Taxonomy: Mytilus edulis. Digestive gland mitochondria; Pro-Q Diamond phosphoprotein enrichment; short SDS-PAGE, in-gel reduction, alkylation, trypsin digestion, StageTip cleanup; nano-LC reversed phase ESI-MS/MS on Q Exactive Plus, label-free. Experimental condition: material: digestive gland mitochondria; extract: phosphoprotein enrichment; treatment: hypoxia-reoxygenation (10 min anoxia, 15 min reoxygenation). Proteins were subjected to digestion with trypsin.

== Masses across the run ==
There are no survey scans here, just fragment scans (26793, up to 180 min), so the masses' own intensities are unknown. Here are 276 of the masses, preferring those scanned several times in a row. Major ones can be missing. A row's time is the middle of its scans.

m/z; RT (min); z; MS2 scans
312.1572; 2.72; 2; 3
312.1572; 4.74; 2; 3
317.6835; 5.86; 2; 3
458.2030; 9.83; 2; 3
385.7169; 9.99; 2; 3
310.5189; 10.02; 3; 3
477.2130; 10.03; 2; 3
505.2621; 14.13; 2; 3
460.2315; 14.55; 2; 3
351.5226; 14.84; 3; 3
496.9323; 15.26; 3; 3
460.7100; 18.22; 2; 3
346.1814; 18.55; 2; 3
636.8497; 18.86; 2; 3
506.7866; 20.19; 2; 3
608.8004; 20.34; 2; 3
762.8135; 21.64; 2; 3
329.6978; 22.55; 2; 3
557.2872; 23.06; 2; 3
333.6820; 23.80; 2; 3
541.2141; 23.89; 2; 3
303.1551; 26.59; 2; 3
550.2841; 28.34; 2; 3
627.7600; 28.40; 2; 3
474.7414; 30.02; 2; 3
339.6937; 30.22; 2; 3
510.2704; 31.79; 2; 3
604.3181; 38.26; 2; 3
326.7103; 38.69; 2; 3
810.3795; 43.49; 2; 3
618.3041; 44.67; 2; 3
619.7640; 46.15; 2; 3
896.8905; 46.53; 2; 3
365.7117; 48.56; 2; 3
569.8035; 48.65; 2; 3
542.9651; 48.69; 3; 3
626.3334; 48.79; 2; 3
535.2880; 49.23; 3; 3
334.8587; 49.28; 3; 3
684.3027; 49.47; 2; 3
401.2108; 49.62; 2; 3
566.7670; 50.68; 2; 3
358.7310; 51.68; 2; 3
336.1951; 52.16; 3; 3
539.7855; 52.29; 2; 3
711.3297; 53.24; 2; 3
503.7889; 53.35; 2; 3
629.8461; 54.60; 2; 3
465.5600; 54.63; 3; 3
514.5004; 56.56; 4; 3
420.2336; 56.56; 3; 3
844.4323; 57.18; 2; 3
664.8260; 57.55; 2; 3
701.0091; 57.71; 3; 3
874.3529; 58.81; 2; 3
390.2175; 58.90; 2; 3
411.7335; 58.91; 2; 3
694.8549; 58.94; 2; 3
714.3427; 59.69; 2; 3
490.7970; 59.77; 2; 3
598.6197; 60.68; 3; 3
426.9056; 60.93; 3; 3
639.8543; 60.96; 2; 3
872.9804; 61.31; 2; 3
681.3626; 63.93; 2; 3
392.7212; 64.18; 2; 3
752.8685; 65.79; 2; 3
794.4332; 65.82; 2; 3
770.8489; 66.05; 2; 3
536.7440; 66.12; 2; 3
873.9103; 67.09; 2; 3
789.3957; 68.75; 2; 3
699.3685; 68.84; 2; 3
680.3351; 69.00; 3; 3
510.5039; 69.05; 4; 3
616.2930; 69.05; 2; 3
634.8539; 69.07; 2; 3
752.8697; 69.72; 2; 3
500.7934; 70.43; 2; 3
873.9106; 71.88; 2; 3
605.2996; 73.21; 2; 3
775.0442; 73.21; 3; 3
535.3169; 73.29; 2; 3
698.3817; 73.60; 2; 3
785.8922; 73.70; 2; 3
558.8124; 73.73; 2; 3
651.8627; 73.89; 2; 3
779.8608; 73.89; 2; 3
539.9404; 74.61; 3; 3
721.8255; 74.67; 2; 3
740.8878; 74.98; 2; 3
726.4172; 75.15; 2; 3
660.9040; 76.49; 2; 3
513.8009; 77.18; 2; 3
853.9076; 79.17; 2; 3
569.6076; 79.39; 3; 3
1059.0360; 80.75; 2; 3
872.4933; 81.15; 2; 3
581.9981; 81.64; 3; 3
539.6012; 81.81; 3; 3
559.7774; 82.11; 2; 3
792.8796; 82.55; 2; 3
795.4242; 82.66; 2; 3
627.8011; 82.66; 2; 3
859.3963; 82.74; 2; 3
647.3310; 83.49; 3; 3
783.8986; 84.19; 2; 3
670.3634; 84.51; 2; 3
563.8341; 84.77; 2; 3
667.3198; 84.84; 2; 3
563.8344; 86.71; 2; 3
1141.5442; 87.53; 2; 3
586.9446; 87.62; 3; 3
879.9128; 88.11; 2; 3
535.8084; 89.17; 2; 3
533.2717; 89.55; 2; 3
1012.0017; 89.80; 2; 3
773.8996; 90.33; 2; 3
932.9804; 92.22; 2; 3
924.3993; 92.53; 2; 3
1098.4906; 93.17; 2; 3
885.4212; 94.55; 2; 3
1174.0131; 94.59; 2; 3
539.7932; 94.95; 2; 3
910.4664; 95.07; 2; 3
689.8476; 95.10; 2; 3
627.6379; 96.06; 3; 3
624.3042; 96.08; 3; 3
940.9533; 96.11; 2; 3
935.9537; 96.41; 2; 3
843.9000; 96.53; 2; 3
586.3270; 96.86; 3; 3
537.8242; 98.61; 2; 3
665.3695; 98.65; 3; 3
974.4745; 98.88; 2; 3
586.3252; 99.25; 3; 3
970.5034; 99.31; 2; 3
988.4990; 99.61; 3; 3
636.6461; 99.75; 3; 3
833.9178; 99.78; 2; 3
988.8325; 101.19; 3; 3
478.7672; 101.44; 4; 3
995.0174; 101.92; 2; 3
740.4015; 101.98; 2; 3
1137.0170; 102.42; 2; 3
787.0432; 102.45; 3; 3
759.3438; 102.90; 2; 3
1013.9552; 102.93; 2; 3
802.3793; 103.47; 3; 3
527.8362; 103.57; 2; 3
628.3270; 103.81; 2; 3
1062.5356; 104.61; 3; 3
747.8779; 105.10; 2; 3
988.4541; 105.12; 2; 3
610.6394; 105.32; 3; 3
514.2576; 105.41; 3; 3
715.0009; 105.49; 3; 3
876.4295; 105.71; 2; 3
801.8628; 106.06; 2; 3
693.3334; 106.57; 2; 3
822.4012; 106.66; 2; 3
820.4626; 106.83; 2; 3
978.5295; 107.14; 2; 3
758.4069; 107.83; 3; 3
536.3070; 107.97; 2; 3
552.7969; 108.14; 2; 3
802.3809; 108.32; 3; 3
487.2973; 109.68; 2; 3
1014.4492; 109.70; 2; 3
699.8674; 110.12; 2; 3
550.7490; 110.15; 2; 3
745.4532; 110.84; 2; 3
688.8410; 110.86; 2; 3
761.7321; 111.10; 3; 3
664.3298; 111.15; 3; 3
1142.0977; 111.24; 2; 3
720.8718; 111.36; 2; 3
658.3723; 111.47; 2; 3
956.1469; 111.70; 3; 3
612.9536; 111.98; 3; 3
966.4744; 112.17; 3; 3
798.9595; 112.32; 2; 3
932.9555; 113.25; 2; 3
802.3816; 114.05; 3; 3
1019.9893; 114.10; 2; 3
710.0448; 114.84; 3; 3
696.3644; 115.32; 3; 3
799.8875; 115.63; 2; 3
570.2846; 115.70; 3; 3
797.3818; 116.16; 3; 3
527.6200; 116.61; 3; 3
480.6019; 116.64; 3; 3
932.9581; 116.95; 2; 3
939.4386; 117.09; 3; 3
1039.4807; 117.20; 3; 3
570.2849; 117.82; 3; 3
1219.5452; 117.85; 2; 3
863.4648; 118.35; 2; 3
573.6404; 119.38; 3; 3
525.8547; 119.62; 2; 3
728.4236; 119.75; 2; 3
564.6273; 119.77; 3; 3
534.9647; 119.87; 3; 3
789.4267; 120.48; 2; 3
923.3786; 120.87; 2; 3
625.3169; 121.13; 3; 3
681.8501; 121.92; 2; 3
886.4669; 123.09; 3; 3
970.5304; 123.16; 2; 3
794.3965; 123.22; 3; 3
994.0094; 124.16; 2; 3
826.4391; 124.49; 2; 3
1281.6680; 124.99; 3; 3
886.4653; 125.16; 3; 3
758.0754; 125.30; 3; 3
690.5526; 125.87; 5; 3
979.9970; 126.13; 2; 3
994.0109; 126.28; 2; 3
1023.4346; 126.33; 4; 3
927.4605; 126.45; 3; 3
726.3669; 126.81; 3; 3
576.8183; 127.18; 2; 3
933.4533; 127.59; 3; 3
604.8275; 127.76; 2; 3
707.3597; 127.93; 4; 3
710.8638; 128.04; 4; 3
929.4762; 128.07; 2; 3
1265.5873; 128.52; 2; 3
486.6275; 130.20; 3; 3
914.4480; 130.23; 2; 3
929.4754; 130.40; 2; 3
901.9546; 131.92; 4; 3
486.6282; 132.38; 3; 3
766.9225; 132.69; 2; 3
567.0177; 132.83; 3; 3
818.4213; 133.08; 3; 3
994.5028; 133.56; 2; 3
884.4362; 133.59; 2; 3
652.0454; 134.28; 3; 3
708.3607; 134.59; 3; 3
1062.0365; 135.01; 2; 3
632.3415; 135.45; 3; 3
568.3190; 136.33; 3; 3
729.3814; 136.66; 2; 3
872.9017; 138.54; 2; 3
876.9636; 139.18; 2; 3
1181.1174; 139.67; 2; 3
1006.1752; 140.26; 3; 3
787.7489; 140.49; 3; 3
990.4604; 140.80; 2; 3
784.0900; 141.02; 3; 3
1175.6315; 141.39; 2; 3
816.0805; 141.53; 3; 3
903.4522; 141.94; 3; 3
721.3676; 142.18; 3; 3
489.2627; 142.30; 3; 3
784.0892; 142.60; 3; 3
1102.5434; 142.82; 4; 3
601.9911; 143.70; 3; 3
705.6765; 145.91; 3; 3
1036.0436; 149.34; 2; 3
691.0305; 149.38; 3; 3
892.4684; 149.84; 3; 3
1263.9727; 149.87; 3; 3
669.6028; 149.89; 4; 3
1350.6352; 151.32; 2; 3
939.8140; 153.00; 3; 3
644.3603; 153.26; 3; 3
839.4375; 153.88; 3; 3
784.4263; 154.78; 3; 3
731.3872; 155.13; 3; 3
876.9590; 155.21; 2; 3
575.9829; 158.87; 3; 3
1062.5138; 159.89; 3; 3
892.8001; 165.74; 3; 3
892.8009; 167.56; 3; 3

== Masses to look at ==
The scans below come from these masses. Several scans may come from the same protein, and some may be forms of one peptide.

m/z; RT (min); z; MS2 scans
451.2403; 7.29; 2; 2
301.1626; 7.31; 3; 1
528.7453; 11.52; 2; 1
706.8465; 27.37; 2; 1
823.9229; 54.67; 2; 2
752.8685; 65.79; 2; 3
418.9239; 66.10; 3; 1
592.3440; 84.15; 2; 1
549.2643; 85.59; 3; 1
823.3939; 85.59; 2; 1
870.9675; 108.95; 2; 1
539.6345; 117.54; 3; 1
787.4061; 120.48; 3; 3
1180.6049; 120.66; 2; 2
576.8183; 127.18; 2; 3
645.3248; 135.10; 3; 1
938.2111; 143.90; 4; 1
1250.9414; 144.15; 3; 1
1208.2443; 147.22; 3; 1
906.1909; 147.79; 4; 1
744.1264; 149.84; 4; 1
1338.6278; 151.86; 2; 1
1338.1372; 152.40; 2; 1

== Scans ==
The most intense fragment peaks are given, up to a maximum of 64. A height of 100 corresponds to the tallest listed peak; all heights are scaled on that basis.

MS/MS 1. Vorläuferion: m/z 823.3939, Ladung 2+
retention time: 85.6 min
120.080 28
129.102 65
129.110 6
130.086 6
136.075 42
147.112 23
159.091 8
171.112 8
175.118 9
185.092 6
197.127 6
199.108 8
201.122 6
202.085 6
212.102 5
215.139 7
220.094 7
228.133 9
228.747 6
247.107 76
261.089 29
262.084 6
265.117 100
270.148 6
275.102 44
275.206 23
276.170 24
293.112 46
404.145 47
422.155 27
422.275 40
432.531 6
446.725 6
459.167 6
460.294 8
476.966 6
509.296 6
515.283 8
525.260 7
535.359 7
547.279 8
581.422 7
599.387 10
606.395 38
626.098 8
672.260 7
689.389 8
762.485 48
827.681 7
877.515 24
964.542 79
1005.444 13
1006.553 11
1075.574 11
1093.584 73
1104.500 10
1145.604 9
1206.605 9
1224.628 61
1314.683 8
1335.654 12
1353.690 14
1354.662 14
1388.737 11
Proposed sequence: EYEMESDGVALFKK [0.99]
From: Protein disulfide-isomerase (MEDL_49254, A0A8S3TYR7)
Assignments: 147.112 [y1], 275.206 [y2], 422.275 [y3], 535.359 [y4], 606.395 [y5], 762.485 [y7], 877.515 [y8], 964.542 [y9], 1093.584 [y10], 1224.628 [y11], 293.112 [b2], 422.155 [b3], 129.102 [y1-H2O], 130.086 [y1-NH3], 1075.574 [y10-H2O], 1206.605 [y11-H2O], 1335.654 [y12-H2O], 275.102 [b2-H2O], 404.145 [b3-H2O], 265.117 [a2], 171.112 [internal VA], 228.133 [internal GVA], 261.089 [internal EM], 276.170 [internal FK], 460.294 [internal ALFK], 120.080 [immonium F], 136.075 [immonium Y]

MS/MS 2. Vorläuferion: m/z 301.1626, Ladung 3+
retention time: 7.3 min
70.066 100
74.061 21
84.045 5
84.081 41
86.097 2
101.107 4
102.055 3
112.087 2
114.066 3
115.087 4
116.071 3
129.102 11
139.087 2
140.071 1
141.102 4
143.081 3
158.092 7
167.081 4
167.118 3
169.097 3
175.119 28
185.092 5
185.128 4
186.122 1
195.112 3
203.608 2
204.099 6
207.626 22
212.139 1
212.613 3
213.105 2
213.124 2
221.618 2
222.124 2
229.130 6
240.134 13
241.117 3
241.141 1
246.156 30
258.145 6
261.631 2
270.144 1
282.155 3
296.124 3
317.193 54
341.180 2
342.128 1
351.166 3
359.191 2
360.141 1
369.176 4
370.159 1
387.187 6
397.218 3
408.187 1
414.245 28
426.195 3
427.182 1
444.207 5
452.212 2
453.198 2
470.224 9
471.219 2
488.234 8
Proposed sequence: KEETPAAR [0.99]
From: Protein disulfide-isomerase (MEDL_49254, A0A8S3TYR7)
Assignments: 175.119 [y1], 246.156 [y2], 317.193 [y3], 414.245 [y4], 207.626 [y4++], 258.145 [b2], 387.187 [b3], 488.234 [b4], 158.092 [y1-NH3], 229.130 [y2-NH3], 397.218 [y4-NH3], 240.134 [b2-H2O], 241.117 [b2-NH3], 369.176 [b3-H2O], 370.159 [b3-NH3], 185.092 [b3-H2O++], 470.224 [b4-H2O], 101.107 [a1], 359.191 [a3], 115.087 [internal AA-CO], 141.102 [internal PA-CO], 143.081 [internal AA], 169.097 [internal PA], 270.144 [internal TPA], 341.180 [internal TPAA], 342.128 [internal EET-H2O], 360.141 [internal EET], 70.066 [immonium P], 74.061 [immonium T], 84.045 [immonium E-H2O], 84.081 [immonium K-NH3], 102.055 [immonium E], 112.087 [immonium R-NH3]

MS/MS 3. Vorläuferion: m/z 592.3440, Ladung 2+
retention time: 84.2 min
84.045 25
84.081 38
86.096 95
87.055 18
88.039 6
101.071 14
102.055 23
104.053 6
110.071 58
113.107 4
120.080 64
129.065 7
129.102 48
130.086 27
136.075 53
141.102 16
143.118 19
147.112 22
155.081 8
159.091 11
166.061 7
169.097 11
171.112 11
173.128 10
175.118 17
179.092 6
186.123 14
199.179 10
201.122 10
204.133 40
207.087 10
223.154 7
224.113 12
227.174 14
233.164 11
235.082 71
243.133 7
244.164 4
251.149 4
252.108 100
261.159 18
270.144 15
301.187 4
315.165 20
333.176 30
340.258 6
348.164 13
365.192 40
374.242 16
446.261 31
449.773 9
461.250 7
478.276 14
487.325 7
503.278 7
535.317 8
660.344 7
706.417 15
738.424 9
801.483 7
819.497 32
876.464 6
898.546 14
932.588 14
Proposed sequence: NHILLFLE[Carbamidomethyl]K [0.70]; alternatively NHILLFLEK[Carbamidomethyl] [0.05]
The peaks do not settle the modification site.
From: Protein disulfide-isomerase (MEDL_49254, A0A8S3TYR7), if the peptide is right
Assignments for the first candidate: 147.112 [y1], 333.176 [y2], 446.261 [y3], 706.417 [y5], 819.497 [y6], 932.588 [y7], 535.317 [y8++], 252.108 [b2], 365.192 [b3], 478.276 [b4], 738.424 [b6], 129.102 [y1-H2O], 130.086 [y1-NH3], 315.165 [y2-H2O], 801.483 [y6-H2O], 235.082 [b2-NH3], 348.164 [b3-NH3], 461.250 [b4-NH3], 87.055 [a1], 224.113 [a2], 199.179 [internal IL-CO], 223.154 [internal HI-CO], 227.174 [internal IL], 233.164 [internal LF-CO], 251.149 [internal HI], 261.159 [internal LF], 340.258 [internal ILL], 374.242 [internal LLF], 487.325 [internal ILLF], 84.081 [immonium K-NH3], 86.096 [immonium L/I], 110.071 [immonium H], 120.080 [immonium F]

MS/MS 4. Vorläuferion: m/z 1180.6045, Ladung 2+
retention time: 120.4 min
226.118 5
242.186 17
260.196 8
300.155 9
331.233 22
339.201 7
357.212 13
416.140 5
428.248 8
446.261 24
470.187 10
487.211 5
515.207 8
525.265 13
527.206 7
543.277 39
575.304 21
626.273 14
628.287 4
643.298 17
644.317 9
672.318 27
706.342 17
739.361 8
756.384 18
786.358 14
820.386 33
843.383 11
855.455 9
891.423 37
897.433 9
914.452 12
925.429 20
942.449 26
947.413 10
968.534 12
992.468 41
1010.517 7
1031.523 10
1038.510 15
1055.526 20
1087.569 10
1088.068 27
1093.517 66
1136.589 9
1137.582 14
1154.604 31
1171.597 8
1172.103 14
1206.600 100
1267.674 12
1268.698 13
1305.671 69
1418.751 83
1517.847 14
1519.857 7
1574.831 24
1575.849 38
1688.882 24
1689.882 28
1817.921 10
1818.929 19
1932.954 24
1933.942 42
Proposed sequence: ADIKDENGVLVLTTANMEDALK [0.99]
From: Protein disulfide-isomerase (MEDL_49254, A0A8S3TYR7)
Assignments: 260.196 [y2], 331.233 [y3], 446.261 [y4], 575.304 [y5], 706.342 [y6], 820.386 [y7], 891.423 [y8], 992.468 [y9], 1093.517 [y10], 1206.600 [y11], 1305.671 [y12], 1418.751 [y13], 1574.831 [y15], 1688.882 [y16], 1817.921 [y17], 1932.954 [y18], 1087.569 [y20++], 300.155 [b3], 428.248 [b4], 543.277 [b5], 672.318 [b6], 786.358 [b7], 843.383 [b8], 942.449 [b9], 1055.526 [b10], 1154.604 [b11], 1267.674 [b12], 242.186 [y2-H2O], 525.265 [b5-H2O], 925.429 [b9-NH3], 1038.510 [b10-NH3], 1136.589 [b11-H2O], 1137.582 [b11-NH3], 914.452 [a9], 1171.597 [precursor-H2O++], 357.212 [internal DIK], 416.140 [internal DENG], 487.211 [internal KDEN], 1172.103 [precursor-H2O++ M+1], 1689.882 [y16 M+1], 1818.929 [y17 M+1], 1933.942 [y18 M+1]

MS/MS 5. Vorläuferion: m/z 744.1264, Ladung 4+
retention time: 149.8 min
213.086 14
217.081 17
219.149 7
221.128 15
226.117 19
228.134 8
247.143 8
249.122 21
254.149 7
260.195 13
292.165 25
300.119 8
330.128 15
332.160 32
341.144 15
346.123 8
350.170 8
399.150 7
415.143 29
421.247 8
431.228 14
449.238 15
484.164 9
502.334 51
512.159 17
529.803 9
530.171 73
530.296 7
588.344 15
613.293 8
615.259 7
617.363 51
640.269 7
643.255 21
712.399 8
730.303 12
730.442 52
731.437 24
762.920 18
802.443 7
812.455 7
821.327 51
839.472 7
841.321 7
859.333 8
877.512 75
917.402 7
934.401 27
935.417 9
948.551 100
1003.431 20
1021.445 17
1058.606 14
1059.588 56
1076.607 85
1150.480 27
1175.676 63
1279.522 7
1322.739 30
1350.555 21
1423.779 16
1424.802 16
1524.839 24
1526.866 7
Proposed sequence: YKPDSDDLSEEAVTTFVQAFLDGK[Carbamidomethyl]LK [0.70]
From: Protein disulfide-isomerase (MEDL_49254, A0A8S3TYR7), if the peptide is right
Assignments: 260.195 [y2], 502.334 [y4], 617.363 [y5], 730.442 [y6], 877.512 [y7], 948.551 [y8], 1076.607 [y9], 1175.676 [y10], 588.344 [y10++], 1322.739 [y11], 1423.779 [y12], 712.399 [y12++], 1524.839 [y13], 762.920 [y13++], 812.455 [y14++], 292.165 [b2], 821.327 [b7], 934.401 [b8], 1021.445 [b9], 1150.480 [b10], 1279.522 [b11], 640.269 [b11++], 1350.555 [b12], 1058.606 [y9-H2O], 1059.588 [y9-NH3], 529.803 [y9-H2O++], 530.296 [y9-NH3++], 839.472 [y15-NH3++], 1003.431 [b9-H2O], 213.086 [internal PD], 217.081 [internal SE], 219.149 [internal FV-CO], 221.128 [internal TF-CO], 228.134 [internal VQ], 247.143 [internal FV], 249.122 [internal TF], 300.119 [internal PDS], 330.128 [internal EEA], 332.160 [internal TTF-H2O], 346.123 [internal SEE], 350.170 [internal TTF], 415.143 [internal PDSD], 449.238 [internal VTTF], 530.171 [internal PDSDD], 643.255 [internal PDSDDL]

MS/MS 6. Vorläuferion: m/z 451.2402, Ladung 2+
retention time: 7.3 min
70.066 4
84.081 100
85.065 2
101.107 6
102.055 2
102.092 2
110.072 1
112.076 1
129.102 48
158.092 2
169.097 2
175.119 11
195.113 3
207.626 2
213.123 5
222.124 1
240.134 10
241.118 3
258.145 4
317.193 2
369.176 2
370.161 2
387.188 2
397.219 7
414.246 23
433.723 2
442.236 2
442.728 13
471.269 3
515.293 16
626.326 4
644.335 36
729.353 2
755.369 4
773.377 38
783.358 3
Same neutral mass as scan 2, at another charge and at about the same time. The peaks in common include that scan's b2, b3, y1, y3, y4 and y4++.
Proposed sequence: KEETPAAR [0.99]
From: Protein disulfide-isomerase (MEDL_49254, A0A8S3TYR7)
Assignments: 175.119 [y1], 317.193 [y3], 414.246 [y4], 207.626 [y4++], 515.293 [y5], 644.335 [y6], 773.377 [y7], 258.145 [b2], 387.188 [b3], 158.092 [y1-NH3], 397.219 [y4-NH3], 626.326 [y6-H2O], 755.369 [y7-H2O], 240.134 [b2-H2O], 241.118 [b2-NH3], 369.176 [b3-H2O], 370.161 [b3-NH3], 101.107 [a1], 442.236 [precursor-H2O++], 442.728 [precursor-NH3++], 169.097 [internal PA], 70.066 [immonium P], 84.081 [immonium K-NH3], 102.055 [immonium E]

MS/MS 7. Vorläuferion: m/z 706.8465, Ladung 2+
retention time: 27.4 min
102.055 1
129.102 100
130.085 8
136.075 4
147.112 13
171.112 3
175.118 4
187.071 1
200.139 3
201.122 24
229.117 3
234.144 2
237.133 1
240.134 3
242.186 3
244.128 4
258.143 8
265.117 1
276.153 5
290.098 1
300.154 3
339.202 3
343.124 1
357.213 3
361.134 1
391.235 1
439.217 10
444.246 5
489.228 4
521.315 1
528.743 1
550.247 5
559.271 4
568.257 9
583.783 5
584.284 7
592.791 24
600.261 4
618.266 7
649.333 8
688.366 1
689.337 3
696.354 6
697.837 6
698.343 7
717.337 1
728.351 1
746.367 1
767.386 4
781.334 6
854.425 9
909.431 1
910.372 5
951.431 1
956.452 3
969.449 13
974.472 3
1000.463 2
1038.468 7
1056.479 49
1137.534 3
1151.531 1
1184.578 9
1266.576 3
Proposed sequence: DLKSDSAKEYEK [0.99]
From: Protein disulfide-isomerase (MEDL_49254, A0A8S3TYR7)
Assignments: 147.112 [y1], 276.153 [y2], 439.217 [y3], 568.257 [y4], 696.354 [y5], 767.386 [y6], 854.425 [y7], 969.449 [y8], 1056.479 [y9], 528.743 [y9++], 1184.578 [y10], 592.791 [y10++], 649.333 [y11++], 229.117 [b2], 357.213 [b3], 444.246 [b4], 559.271 [b5], 717.337 [b7], 974.472 [b9], 1137.534 [b10], 1266.576 [b11], 129.102 [y1-H2O], 130.085 [y1-NH3], 258.143 [y2-H2O], 550.247 [y4-H2O], 951.431 [y8-H2O], 1038.468 [y9-H2O], 583.783 [y10-H2O++], 584.284 [y10-NH3++], 339.202 [b3-H2O], 956.452 [b9-H2O], 201.122 [a2], 697.837 [precursor-H2O++], 200.139 [internal AK], 242.186 [internal LK], 290.098 [internal SDS], 361.134 [internal SDSA], 102.055 [immonium E], 136.075 [immonium Y], 698.343 [precursor-H2O++ M+1]

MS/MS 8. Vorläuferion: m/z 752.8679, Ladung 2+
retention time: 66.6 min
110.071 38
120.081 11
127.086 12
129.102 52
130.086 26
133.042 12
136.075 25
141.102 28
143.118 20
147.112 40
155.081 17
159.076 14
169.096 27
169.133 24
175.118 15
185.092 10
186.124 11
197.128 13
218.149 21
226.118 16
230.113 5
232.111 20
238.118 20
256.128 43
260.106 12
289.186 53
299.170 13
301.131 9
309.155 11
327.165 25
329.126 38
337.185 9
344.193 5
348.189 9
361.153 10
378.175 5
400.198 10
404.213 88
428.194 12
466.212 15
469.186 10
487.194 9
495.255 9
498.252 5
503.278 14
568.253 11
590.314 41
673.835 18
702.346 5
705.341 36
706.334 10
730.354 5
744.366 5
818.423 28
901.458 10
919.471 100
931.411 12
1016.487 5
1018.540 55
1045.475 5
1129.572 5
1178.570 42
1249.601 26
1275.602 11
Proposed sequence: TGPAC[Carbamidomethyl]VTLDSVDAAK [0.99]
From: Protein disulfide-isomerase (MEDL_49254, A0A8S3TYR7)
Assignments: 147.112 [y1], 218.149 [y2], 289.186 [y3], 404.213 [y4], 503.278 [y5], 590.314 [y6], 705.341 [y7], 818.423 [y8], 919.471 [y9], 1018.540 [y10], 1178.570 [y11], 1249.601 [y12], 673.835 [y13++], 702.346 [y14++], 159.076 [b2], 256.128 [b3], 327.165 [b4], 487.194 [b5], 129.102 [y1-H2O], 130.086 [y1-NH3], 901.458 [y9-H2O], 238.118 [b3-H2O], 309.155 [b4-H2O], 469.186 [b5-H2O], 568.253 [b6-H2O], 299.170 [a4], 127.086 [internal GP-CO], 141.102 [internal PA-CO], 155.081 [internal GP], 169.096 [internal PA], 226.118 [internal GPA], 232.111 [internal C[Carbamidomethyl]V-CO], 260.106 [internal C[Carbamidomethyl]V], 329.126 [internal PAC[Carbamidomethyl]], 361.153 [internal C[Carbamidomethyl]VT], 428.194 [internal PAC[Carbamidomethyl]V], 133.042 [immonium C(cam)]

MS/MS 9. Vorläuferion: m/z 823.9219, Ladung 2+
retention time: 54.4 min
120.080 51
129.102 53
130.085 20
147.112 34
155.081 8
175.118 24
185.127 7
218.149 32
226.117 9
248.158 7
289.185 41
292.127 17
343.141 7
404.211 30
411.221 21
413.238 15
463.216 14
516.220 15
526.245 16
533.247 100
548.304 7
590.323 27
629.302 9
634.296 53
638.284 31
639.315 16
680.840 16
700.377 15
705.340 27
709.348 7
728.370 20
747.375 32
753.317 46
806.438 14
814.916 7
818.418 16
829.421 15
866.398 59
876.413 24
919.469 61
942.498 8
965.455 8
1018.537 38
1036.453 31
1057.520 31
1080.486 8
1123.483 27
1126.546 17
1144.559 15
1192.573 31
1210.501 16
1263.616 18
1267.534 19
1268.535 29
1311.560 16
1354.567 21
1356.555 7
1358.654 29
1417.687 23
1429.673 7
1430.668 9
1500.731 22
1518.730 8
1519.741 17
Compared with scan 8, this peptide measures about 142.11 Da heavier. Shared peaks include scan 8's y1, y2, y3, y4, y7, y8, y9 and y10. Shifted by that mass: that scan's b5 to 629.302 (b6 here).
Proposed sequence: KTGPAC[Propionamide]VTLDSVDAAK [0.90]
From: Protein disulfide-isomerase (MEDL_49254, A0A8S3TYR7)
Assignments: 147.112 [y1], 218.149 [y2], 289.185 [y3], 404.211 [y4], 705.340 [y7], 818.418 [y8], 919.469 [y9], 1018.537 [y10], 1192.573 [y11], 1263.616 [y12], 680.840 [y13++], 1417.687 [y14], 709.348 [y14++], 1518.730 [y15], 629.302 [b6], 728.370 [b7], 829.421 [b8], 942.498 [b9], 1057.520 [b10], 1144.559 [b11], 1358.654 [b13], 1429.673 [b14], 1500.731 [b15], 129.102 [y1-H2O], 130.085 [y1-NH3], 1126.546 [b11-H2O], 700.377 [a7], 814.916 [precursor-H2O++], 155.081 [internal GP], 226.117 [internal GPA], 343.141 [internal PAC[Propionamide]], 1430.668 [b14 M+1]

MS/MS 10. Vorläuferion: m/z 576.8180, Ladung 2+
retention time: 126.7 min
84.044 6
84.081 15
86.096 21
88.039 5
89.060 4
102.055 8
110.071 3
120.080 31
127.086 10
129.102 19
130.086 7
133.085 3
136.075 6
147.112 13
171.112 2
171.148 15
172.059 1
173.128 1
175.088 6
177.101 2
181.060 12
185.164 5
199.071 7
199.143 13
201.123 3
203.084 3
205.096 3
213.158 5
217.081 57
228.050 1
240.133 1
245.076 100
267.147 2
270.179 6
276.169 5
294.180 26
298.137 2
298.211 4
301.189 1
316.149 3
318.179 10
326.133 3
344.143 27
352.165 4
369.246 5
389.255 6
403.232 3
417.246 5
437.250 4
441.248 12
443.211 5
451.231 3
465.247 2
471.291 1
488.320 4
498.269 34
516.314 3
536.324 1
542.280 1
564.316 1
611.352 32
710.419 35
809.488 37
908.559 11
Proposed sequence: DEVVVIGFFK [0.99]
From: Protein disulfide-isomerase (MEDL_49254, A0A8S3TYR7)
Assignments: 147.112 [y1], 294.180 [y2], 441.248 [y3], 498.269 [y4], 611.352 [y5], 710.419 [y6], 809.488 [y7], 908.559 [y8], 245.076 [b2], 344.143 [b3], 443.211 [b4], 542.280 [b5], 129.102 [y1-H2O], 130.086 [y1-NH3], 276.169 [y2-H2O], 326.133 [b3-H2O], 88.039 [a1], 217.081 [a2], 316.149 [a3], 171.112 [internal IG], 171.148 [internal VV-CO], 177.101 [internal GF-CO], 185.164 [internal VI-CO], 199.143 [internal VV], 205.096 [internal GF], 213.158 [internal VI], 270.179 [internal VIG], 298.211 [internal VVV], 318.179 [internal IGF], 352.165 [internal GFF], 369.246 [internal VVIG], 417.246 [internal VIGF], 465.247 [internal IGFF], 84.044 [immonium E-H2O], 84.081 [immonium K-NH3], 86.096 [immonium L/I], 102.055 [immonium E], 120.080 [immonium F]

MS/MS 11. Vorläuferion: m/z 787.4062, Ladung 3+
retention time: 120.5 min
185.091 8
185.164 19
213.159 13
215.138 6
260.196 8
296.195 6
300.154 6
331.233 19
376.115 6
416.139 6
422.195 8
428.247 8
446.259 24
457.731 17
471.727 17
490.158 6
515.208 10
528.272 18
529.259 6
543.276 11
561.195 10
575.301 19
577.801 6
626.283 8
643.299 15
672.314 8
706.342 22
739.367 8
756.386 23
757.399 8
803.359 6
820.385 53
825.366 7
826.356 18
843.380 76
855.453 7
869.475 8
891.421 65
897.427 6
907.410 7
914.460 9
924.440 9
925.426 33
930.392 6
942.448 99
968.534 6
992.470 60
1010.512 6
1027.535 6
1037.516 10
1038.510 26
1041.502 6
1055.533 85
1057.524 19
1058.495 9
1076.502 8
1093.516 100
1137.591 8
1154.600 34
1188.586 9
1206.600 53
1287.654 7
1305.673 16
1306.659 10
The same neutral mass as scan 4, at another charge and at about the same time. Shared peaks include that scan's y5, y6, y7, y8, y9, y10, y11 and y12.
Proposed sequence: ADIKDENGVLVLTTANMEDALK [0.99]
From: Protein disulfide-isomerase (MEDL_49254, A0A8S3TYR7)
Assignments: 260.196 [y2], 331.233 [y3], 446.259 [y4], 575.301 [y5], 706.342 [y6], 820.385 [y7], 891.421 [y8], 992.470 [y9], 1093.516 [y10], 1206.600 [y11], 1305.673 [y12], 300.154 [b3], 428.247 [b4], 543.276 [b5], 672.314 [b6], 843.380 [b8], 422.195 [b8++], 942.448 [b9], 471.727 [b9++], 1055.533 [b10], 528.272 [b10++], 1154.600 [b11], 577.801 [b11++], 803.359 [y7-NH3], 1188.586 [y11-H2O], 1287.654 [y12-H2O], 825.366 [b8-H2O], 826.356 [b8-NH3], 924.440 [b9-H2O], 925.426 [b9-NH3], 1037.516 [b10-H2O], 1038.510 [b10-NH3], 914.460 [a9], 1027.535 [a10], 185.164 [internal VL-CO], 213.159 [internal VL], 215.138 [internal LT], 376.115 [internal MED], 416.139 [internal DENG], 490.158 [internal NMED]

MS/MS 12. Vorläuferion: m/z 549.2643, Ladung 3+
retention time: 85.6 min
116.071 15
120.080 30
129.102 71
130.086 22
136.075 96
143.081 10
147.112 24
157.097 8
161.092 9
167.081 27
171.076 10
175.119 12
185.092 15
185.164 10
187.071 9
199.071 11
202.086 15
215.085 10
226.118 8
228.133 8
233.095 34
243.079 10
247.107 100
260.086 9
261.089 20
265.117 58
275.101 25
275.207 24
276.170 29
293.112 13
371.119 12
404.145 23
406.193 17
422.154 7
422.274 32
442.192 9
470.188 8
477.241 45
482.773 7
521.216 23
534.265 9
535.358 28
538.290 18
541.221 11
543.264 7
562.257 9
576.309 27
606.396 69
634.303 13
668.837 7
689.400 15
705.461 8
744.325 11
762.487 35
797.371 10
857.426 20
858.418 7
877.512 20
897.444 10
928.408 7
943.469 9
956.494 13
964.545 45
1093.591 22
The same neutral mass as scan 1, at another charge and at about the same time. The peaks in common include that scan's y2, y3, y4, y5, y7, y8, y9 and y10.
Proposed sequence: EYEMESDGVALFKK [0.99]
From: Protein disulfide-isomerase (MEDL_49254, A0A8S3TYR7)
Assignments: 147.112 [y1], 275.207 [y2], 422.274 [y3], 535.358 [y4], 606.396 [y5], 705.461 [y6], 762.487 [y7], 877.512 [y8], 964.545 [y9], 482.773 [y9++], 1093.591 [y10], 293.112 [b2], 422.154 [b3], 129.102 [y1-H2O], 130.086 [y1-NH3], 538.290 [y10-H2O++], 275.101 [b2-H2O], 404.145 [b3-H2O], 265.117 [a2], 543.264 [precursor-H2O+++], 157.097 [internal GV], 228.133 [internal GVA], 233.095 [internal EM-CO], 243.079 [internal EM-H2O], 260.086 [internal SDG], 261.089 [internal EM], 276.170 [internal FK], 120.080 [immonium F], 136.075 [immonium Y]

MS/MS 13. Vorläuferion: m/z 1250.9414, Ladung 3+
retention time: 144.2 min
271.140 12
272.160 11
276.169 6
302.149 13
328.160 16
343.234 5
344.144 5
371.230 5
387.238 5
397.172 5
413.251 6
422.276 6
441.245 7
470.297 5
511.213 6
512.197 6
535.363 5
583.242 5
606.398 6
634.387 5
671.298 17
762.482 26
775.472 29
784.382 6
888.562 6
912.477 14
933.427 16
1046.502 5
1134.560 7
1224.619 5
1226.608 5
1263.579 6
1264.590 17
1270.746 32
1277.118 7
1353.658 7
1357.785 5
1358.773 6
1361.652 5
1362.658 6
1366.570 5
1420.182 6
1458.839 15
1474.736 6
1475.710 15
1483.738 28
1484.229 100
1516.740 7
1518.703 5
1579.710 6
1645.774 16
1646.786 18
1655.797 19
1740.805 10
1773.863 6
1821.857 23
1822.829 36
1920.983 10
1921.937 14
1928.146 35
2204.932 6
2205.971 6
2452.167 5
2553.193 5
Compared with scan 1, this peptide measures about 2105.03 Da heavier. The peaks in common include scan 1's y3, y4, y5, y7 and y11.
Proposed sequence: AAQGIDDIPFGITSN[Deamidated]TDIFKEYEMESDGVALFKK [0.75]
From: Protein disulfide-isomerase (MEDL_49254, A0A8S3TYR7), if the peptide is right
Assignments: 422.276 [y3], 535.363 [y4], 606.398 [y5], 762.482 [y7], 1224.619 [y11], 1353.658 [y12], 1516.740 [y13], 1645.774 [y14], 1773.863 [y15], 2452.167 [y21], 2553.193 [y22], 1277.118 [y22++], 1484.229 [y26++], 1655.797 [y29++], 271.140 [b3], 328.160 [b4], 441.245 [b5], 671.298 [b7], 784.382 [b8], 1475.710 [y26-NH3++], 1646.786 [y29-H2O++], 413.251 [a5], 272.160 [internal GIT], 276.169 [internal FK], 302.149 [internal PFG], 344.144 [internal IDD]

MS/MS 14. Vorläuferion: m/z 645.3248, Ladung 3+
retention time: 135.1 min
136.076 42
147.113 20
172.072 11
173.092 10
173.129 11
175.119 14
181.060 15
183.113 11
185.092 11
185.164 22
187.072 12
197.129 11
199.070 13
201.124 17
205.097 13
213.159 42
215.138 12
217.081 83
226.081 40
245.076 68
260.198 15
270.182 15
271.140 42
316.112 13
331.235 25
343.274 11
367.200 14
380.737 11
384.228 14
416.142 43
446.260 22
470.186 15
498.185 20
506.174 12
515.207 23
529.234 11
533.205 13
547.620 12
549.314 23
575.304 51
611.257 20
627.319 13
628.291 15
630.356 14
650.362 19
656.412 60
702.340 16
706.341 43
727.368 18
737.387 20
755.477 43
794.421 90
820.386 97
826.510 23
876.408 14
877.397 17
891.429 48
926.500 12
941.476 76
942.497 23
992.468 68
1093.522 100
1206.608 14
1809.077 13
Proposed sequence: DENGVLVLTTANMEDALK picked at isotope +1 [0.99]
From: Protein disulfide-isomerase (MEDL_49254, A0A8S3TYR7)
Assignments: 147.113 [y1], 260.198 [y2], 331.235 [y3], 446.260 [y4], 575.304 [y5], 706.341 [y6], 820.386 [y7], 891.429 [y8], 992.468 [y9], 1093.522 [y10], 1206.608 [y11], 245.076 [b2], 416.142 [b4], 515.207 [b5], 628.291 [b6], 727.368 [b7], 498.185 [b5-NH3], 611.257 [b6-NH3], 217.081 [a2], 172.072 [internal NG], 173.092 [internal TA], 185.164 [internal VL-CO], 187.072 [internal DA], 197.129 [internal LT-H2O], 213.159 [internal VL], 215.138 [internal LT], 270.182 [internal GVL], 271.140 [internal NGV], 316.112 [internal EDA]

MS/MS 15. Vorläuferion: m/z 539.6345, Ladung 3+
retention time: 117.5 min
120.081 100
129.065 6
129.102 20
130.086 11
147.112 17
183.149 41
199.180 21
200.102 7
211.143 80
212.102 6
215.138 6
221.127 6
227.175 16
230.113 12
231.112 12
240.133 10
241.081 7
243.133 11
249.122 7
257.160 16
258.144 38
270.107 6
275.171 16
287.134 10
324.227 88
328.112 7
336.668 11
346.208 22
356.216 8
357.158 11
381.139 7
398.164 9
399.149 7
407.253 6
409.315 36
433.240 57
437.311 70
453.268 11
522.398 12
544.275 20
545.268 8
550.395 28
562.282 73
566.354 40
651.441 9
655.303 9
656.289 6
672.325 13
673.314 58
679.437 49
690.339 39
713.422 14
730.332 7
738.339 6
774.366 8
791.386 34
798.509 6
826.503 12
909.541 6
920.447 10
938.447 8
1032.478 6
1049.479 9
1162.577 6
Proposed sequence: LPLIIEFTQESAQK [0.98]
From: Protein disulfide-isomerase (MEDL_49254, A0A8S3TYR7)
Assignments: 147.112 [y1], 275.171 [y2], 346.208 [y3], 433.240 [y4], 562.282 [y5], 690.339 [y6], 791.386 [y7], 938.447 [y8], 211.143 [b2], 324.227 [b3], 437.311 [b4], 550.395 [b5], 679.437 [b6], 826.503 [b7], 129.102 [y1-H2O], 130.086 [y1-NH3], 257.160 [y2-H2O], 258.144 [y2-NH3], 544.275 [y5-H2O], 672.325 [y6-H2O], 673.314 [y6-NH3], 336.668 [y6-H2O++], 774.366 [y7-NH3], 920.447 [y8-H2O], 1049.479 [y9-H2O], 1162.577 [y10-H2O], 909.541 [b8-H2O], 183.149 [a2], 409.315 [a4], 522.398 [a5], 651.441 [a6], 798.509 [a7], 199.180 [internal LI-CO], 200.102 [internal AQ], 212.102 [internal TQ-H2O], 215.138 [internal IE-CO], 221.127 [internal FT-CO], 227.175 [internal LI], 230.113 [internal TQ], 231.112 [internal FT-H2O], 243.133 [internal IE], 249.122 [internal FT], 287.134 [internal SAQ], 356.216 [internal IIE], 566.354 [internal PLIIE], 713.422 [internal PLIIEF], 120.081 [immonium F]

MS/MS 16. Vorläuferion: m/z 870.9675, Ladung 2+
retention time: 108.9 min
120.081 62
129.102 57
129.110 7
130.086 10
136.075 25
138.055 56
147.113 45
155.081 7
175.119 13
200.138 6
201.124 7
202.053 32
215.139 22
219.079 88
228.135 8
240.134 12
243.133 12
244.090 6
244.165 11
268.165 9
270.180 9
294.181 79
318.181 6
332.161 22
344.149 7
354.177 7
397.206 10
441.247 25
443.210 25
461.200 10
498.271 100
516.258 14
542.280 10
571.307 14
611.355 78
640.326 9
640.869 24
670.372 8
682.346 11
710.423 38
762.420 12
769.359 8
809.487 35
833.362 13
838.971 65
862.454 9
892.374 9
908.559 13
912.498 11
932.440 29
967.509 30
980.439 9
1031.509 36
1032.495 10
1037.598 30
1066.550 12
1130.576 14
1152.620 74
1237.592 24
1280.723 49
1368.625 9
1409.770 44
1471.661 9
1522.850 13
Against scan 10, the neutral mass is about 588.30 Da heavier. Shared peaks include scan 10's y1, y2, y3, y4, y5, y6, y7 and y8. Shifted by that mass: scan 10's b2 to 833.362 (b7 here), b3 to 932.440 (b8 here), b4 to 1031.509 (b9 here), b5 to 1130.576 (b10 here).
Proposed sequence: AM[Oxidation]IEKDEVVVIGFFK [0.99]
From: Protein disulfide-isomerase (MEDL_49254, A0A8S3TYR7)
Assignments: 147.113 [y1], 294.181 [y2], 441.247 [y3], 498.271 [y4], 611.355 [y5], 710.423 [y6], 809.487 [y7], 908.559 [y8], 1037.598 [y9], 1152.620 [y10], 1280.723 [y11], 640.869 [y11++], 1409.770 [y12], 1522.850 [y13], 219.079 [b2], 332.161 [b3], 461.200 [b4], 833.362 [b7], 932.440 [b8], 1031.509 [b9], 516.258 [b9++], 1130.576 [b10], 129.102 [y1-H2O], 130.086 [y1-NH3], 155.081 [b2-CH4SO], 268.165 [b3-CH4SO], 397.206 [b4-CH4SO], 640.326 [b6-CH4SO], 967.509 [b9-CH4SO], 838.971 [precursor-CH4SO++], 862.454 [precursor-NH3++], 215.139 [internal IE-CO], 243.133 [internal IE], 270.180 [internal VIG], 318.181 [internal IGF], 443.210 [internal DEVV], 120.081 [immonium F]

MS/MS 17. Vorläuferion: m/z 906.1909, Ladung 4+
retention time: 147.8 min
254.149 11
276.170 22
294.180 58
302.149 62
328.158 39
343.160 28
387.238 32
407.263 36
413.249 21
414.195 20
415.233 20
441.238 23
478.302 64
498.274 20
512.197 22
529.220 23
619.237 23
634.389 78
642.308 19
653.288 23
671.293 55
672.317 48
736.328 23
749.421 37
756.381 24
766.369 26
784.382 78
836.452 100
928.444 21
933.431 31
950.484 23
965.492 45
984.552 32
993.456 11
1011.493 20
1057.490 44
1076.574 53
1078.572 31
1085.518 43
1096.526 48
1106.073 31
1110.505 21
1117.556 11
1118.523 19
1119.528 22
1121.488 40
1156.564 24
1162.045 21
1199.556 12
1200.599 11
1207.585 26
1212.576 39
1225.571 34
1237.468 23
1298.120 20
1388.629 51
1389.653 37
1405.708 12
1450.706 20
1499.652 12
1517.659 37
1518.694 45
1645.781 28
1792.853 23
Proposed sequence: AAQGIDDIPFGITSNTDIFKEYEMESDGVALFK [0.99]
From: Protein disulfide-isomerase (MEDL_49254, A0A8S3TYR7)
Assignments: 294.180 [y2], 407.263 [y3], 478.302 [y4], 634.389 [y6], 749.421 [y7], 836.452 [y8], 965.492 [y9], 1096.526 [y10], 1225.571 [y11], 1388.629 [y12], 1517.659 [y13], 1645.781 [y14], 1792.853 [y15], 1118.523 [y19++], 1162.045 [y20++], 1212.576 [y21++], 328.158 [b4], 441.238 [b5], 671.293 [b7], 784.382 [b8], 1085.518 [b11], 1117.556 [b21++], 276.170 [y2-H2O], 1207.585 [y11-H2O], 1499.652 [y13-H2O], 653.288 [b7-H2O], 766.369 [b8-H2O], 1011.493 [b10-NH3], 413.249 [a5], 756.381 [a8], 302.149 [internal PFG], 343.160 [internal DGVA], 414.195 [internal QGID], 415.233 [internal IPFG]

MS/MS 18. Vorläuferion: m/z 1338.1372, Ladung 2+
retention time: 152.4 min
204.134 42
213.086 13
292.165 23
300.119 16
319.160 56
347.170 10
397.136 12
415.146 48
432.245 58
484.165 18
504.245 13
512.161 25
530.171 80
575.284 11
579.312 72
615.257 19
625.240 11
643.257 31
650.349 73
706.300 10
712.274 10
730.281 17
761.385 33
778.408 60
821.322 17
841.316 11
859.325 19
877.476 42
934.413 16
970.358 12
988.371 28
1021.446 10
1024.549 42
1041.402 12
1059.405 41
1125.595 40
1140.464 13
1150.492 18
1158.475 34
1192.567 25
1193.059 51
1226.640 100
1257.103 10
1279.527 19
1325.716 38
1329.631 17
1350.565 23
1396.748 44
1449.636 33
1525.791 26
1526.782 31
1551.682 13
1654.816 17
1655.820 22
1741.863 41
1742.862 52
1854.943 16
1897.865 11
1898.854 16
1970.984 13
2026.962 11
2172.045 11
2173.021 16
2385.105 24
Proposed sequence: YKPDSDDLSEEAVTTFVQAFLDGK [0.99]
From: Protein disulfide-isomerase (MEDL_49254, A0A8S3TYR7)
Assignments: 204.134 [y2], 319.160 [y3], 432.245 [y4], 579.312 [y5], 650.349 [y6], 778.408 [y7], 877.476 [y8], 1024.549 [y9], 1125.595 [y10], 1226.640 [y11], 1325.716 [y12], 1396.748 [y13], 1525.791 [y14], 1654.816 [y15], 1741.863 [y16], 1854.943 [y17], 2172.045 [y20], 1192.567 [y22++], 292.165 [b2], 504.245 [b4], 706.300 [b6], 821.322 [b7], 934.413 [b8], 1021.446 [b9], 1150.492 [b10], 1279.527 [b11], 1350.565 [b12], 1449.636 [b13], 1897.865 [b17], 761.385 [y7-NH3], 1329.631 [precursor-NH3++], 213.086 [internal PD], 300.119 [internal PDS], 347.170 [internal QAF], 415.146 [internal PDSD], 530.171 [internal PDSDD], 643.257 [internal PDSDDL], 1193.059 [y22++ M+1], 1526.782 [y14 M+1], 1655.820 [y15 M+1], 1742.862 [y16 M+1], 1898.854 [b17 M+1]

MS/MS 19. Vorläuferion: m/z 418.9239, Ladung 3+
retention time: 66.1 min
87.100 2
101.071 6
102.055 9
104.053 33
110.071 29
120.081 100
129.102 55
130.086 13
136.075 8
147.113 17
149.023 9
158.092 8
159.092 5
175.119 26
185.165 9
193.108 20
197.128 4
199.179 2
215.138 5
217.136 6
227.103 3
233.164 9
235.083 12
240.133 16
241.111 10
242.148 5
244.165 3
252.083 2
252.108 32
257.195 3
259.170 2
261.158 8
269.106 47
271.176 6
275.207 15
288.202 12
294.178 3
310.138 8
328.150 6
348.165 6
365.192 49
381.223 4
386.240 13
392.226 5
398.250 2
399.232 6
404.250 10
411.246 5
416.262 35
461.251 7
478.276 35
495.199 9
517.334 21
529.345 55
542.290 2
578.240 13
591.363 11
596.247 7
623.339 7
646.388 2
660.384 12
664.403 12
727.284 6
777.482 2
Proposed sequence: NHILLFLEKK [0.99]
From: Protein disulfide-isomerase (MEDL_49254, A0A8S3TYR7)
Assignments: 147.113 [y1], 275.207 [y2], 404.250 [y3], 517.334 [y4], 259.170 [y4++], 664.403 [y5], 777.482 [y6], 252.108 [b2], 365.192 [b3], 478.276 [b4], 591.363 [b5], 129.102 [y1-H2O], 130.086 [y1-NH3], 257.195 [y2-H2O], 386.240 [y3-H2O], 646.388 [y5-H2O], 235.083 [b2-NH3], 348.165 [b3-NH3], 461.251 [b4-NH3], 233.164 [internal LF-CO], 261.158 [internal LF], 102.055 [immonium E], 110.071 [immonium H], 120.081 [immonium F]

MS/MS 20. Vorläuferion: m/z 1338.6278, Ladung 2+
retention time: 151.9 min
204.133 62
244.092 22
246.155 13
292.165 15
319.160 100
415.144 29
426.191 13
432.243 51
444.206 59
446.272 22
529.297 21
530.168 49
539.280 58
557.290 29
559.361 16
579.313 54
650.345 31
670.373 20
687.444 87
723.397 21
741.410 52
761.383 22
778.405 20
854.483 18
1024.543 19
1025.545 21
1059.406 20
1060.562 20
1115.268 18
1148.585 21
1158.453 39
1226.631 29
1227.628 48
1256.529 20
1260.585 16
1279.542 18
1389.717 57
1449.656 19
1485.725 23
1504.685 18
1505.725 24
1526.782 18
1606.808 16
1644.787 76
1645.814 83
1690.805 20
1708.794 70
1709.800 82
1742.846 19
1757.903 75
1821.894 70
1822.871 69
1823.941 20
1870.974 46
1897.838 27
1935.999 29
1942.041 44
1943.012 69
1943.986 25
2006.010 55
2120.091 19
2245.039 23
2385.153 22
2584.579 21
Proposed sequence: no reliable match

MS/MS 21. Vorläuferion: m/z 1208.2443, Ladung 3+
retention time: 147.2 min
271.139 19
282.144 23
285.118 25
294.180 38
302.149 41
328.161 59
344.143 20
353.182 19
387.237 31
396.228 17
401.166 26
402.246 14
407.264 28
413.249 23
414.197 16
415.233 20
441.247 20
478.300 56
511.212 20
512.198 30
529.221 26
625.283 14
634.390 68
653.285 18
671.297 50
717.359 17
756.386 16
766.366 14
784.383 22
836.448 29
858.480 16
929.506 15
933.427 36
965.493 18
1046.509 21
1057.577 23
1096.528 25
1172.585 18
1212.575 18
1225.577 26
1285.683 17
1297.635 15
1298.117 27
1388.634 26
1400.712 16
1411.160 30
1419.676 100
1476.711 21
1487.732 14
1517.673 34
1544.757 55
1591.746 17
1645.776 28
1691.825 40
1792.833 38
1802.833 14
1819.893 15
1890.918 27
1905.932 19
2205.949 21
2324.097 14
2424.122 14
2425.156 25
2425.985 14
Proposed sequence: AAQGIDDIPFGITSNTDIFKEYEMESDGVALFK picked at isotope +1 [0.75]
From: Protein disulfide-isomerase (MEDL_49254, A0A8S3TYR7), if the peptide is right
Assignments: 294.180 [y2], 407.264 [y3], 478.300 [y4], 634.390 [y6], 836.448 [y8], 965.493 [y9], 1096.528 [y10], 1225.577 [y11], 1388.634 [y12], 1517.673 [y13], 1645.776 [y14], 1792.833 [y15], 1905.932 [y16], 2424.122 [y21], 1212.575 [y21++], 1419.676 [y25++], 271.139 [b3], 328.161 [b4], 441.247 [b5], 671.297 [b7], 784.383 [b8], 1411.160 [y25-NH3++], 653.285 [b7-H2O], 766.366 [b8-H2O], 413.249 [a5], 756.386 [a8], 302.149 [internal PFG], 344.143 [internal IDD], 401.166 [internal GIDD], 414.197 [internal QGID], 415.233 [internal IPFG]

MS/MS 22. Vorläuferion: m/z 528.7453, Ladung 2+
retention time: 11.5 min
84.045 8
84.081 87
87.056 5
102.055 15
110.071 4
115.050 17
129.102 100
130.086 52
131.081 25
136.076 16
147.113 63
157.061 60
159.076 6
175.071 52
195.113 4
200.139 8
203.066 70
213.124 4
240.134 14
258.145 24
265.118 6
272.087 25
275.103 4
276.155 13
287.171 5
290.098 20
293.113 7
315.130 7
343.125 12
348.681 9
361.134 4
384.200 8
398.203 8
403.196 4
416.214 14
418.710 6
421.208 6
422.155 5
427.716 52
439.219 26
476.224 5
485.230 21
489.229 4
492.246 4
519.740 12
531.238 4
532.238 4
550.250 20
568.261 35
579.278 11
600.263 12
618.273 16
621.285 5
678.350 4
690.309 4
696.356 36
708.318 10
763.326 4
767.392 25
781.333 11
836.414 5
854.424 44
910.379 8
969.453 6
Compared with scan 7, the neutral mass is about 356.20 Da lighter. The peaks in common include that scan's y1, y2, y3, y4, y5, y6, y7 and y8. Moved by the same mass: scan 7's b5 to 203.066 (b2 here), b7 to 361.134 (b4 here), b9 to 618.273 (b6 here), b10 to 781.333 (b7 here), b11 to 910.379 (b8 here).
Proposed sequence: SDSAKEYEK [0.99]
From: Protein disulfide-isomerase (MEDL_49254, A0A8S3TYR7)
Assignments: 147.113 [y1], 276.155 [y2], 439.219 [y3], 568.261 [y4], 696.356 [y5], 348.681 [y5++], 767.392 [y6], 384.200 [y6++], 854.424 [y7], 427.716 [y7++], 969.453 [y8], 485.230 [y8++], 203.066 [b2], 290.098 [b3], 361.134 [b4], 489.229 [b5], 618.273 [b6], 781.333 [b7], 910.379 [b8], 129.102 [y1-H2O], 130.086 [y1-NH3], 258.145 [y2-H2O], 421.208 [y3-H2O], 550.250 [y4-H2O], 678.350 [y5-H2O], 836.414 [y7-H2O], 418.710 [y7-H2O++], 476.224 [y8-H2O++], 272.087 [b3-H2O], 343.125 [b4-H2O], 600.263 [b6-H2O], 763.326 [b7-H2O], 175.071 [a2], 519.740 [precursor-H2O++], 131.081 [internal SA-CO], 159.076 [internal SA], 200.139 [internal AK], 265.118 [internal EY-CO], 275.103 [internal EY-H2O], 287.171 [internal SAK], 293.113 [internal EY], 416.214 [internal SAKE], 422.155 [internal EYE], 492.246 [internal AKEY], 84.045 [immonium E-H2O], 84.081 [immonium K-NH3], 102.055 [immonium E], 136.076 [immonium Y]

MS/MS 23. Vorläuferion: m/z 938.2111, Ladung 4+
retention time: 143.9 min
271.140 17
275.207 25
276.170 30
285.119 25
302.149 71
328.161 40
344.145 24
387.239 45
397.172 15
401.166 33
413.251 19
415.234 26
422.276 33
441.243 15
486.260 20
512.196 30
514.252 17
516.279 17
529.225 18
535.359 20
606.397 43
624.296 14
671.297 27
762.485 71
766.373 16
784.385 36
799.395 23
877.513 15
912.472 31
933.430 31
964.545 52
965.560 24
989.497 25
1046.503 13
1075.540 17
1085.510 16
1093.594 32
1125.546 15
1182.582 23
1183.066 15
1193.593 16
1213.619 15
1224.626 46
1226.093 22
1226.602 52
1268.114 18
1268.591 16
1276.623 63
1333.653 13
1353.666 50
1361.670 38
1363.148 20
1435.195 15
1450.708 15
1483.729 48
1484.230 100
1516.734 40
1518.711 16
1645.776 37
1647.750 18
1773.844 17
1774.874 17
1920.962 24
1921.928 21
Against scan 17, the neutral mass is about 128.08 Da heavier. The peaks in common include that scan's b4, b5, b7, b8 and b11. Shifted by that mass: scan 17's y4 to 606.397 (y5 here), y6 to 762.485 (y7 here), y7 to 877.513 (y8 here), y8 to 964.545 (y9 here), y9 to 1093.594 (y10 here).
Proposed sequence: AAQGIDDIPFGITSNTDIFKEYEMESDGVALFKK [0.99]
From: Protein disulfide-isomerase (MEDL_49254, A0A8S3TYR7)
Assignments: 275.207 [y2], 422.276 [y3], 535.359 [y4], 606.397 [y5], 762.485 [y7], 877.513 [y8], 964.545 [y9], 1093.594 [y10], 1224.626 [y11], 1353.666 [y12], 1516.734 [y13], 1645.776 [y14], 1773.844 [y15], 1920.962 [y16], 1125.546 [y19++], 1182.582 [y20++], 1226.093 [y21++], 1276.623 [y22++], 1361.670 [y24++], 1435.195 [y25++], 1483.729 [y26++], 989.497 [y26+++], 271.140 [b3], 328.161 [b4], 441.243 [b5], 671.297 [b7], 784.385 [b8], 1085.510 [b11], 1268.114 [y22-NH3++], 766.373 [b8-H2O], 413.251 [a5], 276.170 [internal FK], 302.149 [internal PFG], 344.145 [internal IDD], 401.166 [internal GIDD], 415.234 [internal IPFG], 516.279 [internal PFGIT], 1226.602 [y21++ M+1], 1484.230 [y26++ M+1]

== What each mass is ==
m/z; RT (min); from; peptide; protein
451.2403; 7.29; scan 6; KEETPAAR; Protein disulfide-isomerase (A0A8S3TYR7)
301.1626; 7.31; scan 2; KEETPAAR; Protein disulfide-isomerase (A0A8S3TYR7)
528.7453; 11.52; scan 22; SDSAKEYEK; Protein disulfide-isomerase (A0A8S3TYR7)
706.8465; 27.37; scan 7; DLKSDSAKEYEK; Protein disulfide-isomerase (A0A8S3TYR7)
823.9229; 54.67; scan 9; KTGPAC[Propionamide]VTLDSVDAAK; Protein disulfide-isomerase (A0A8S3TYR7)
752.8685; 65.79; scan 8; TGPAC[Carbamidomethyl]VTLDSVDAAK; Protein disulfide-isomerase (A0A8S3TYR7)
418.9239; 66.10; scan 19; NHILLFLEKK; Protein disulfide-isomerase (A0A8S3TYR7)
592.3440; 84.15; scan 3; NHILLFLE[Carbamidomethyl]K (uncertain); Protein disulfide-isomerase (A0A8S3TYR7), if the peptide is right
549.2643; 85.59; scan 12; EYEMESDGVALFKK; Protein disulfide-isomerase (A0A8S3TYR7)
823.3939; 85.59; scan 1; EYEMESDGVALFKK; Protein disulfide-isomerase (A0A8S3TYR7)
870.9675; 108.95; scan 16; AM[Oxidation]IEKDEVVVIGFFK; Protein disulfide-isomerase (A0A8S3TYR7)
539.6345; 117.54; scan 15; LPLIIEFTQESAQK; Protein disulfide-isomerase (A0A8S3TYR7)
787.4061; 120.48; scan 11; ADIKDENGVLVLTTANMEDALK; Protein disulfide-isomerase (A0A8S3TYR7)
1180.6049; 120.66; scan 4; ADIKDENGVLVLTTANMEDALK; Protein disulfide-isomerase (A0A8S3TYR7)
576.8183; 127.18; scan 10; DEVVVIGFFK; Protein disulfide-isomerase (A0A8S3TYR7)
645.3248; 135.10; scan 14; DENGVLVLTTANMEDALK picked at isotope +1; Protein disulfide-isomerase (A0A8S3TYR7)
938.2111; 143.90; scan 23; AAQGIDDIPFGITSNTDIFKEYEMESDGVALFKK; Protein disulfide-isomerase (A0A8S3TYR7)
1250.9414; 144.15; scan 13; AAQGIDDIPFGITSN[Deamidated]TDIFKEYEMESDGVALFKK (uncertain); Protein disulfide-isomerase (A0A8S3TYR7), if the peptide is right
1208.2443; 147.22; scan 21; AAQGIDDIPFGITSNTDIFKEYEMESDGVALFK picked at isotope +1 (uncertain); Protein disulfide-isomerase (A0A8S3TYR7), if the peptide is right
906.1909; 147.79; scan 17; AAQGIDDIPFGITSNTDIFKEYEMESDGVALFK; Protein disulfide-isomerase (A0A8S3TYR7)
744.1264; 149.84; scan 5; YKPDSDDLSEEAVTTFVQAFLDGK[Carbamidomethyl]LK (uncertain); Protein disulfide-isomerase (A0A8S3TYR7), if the peptide is right
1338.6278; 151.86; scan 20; unlabelled; -
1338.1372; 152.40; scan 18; YKPDSDDLSEEAVTTFVQAFLDGK; Protein disulfide-isomerase (A0A8S3TYR7)

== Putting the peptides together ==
- Scans 1, 2, 4, 6, 7, 8, 9, 10, 11, 12, 14, 15, 16, 17, 18, 19, 22 and 23: 15 peptides of Protein disulfide-isomerase (MEDL_49254, A0A8S3TYR7). These scans cover residues 17-38, 128-204, 230-243, 251-260, 305-312 and 323-346 of its 497 residues. Scans 3, 5, 13 and 21 may belong here too.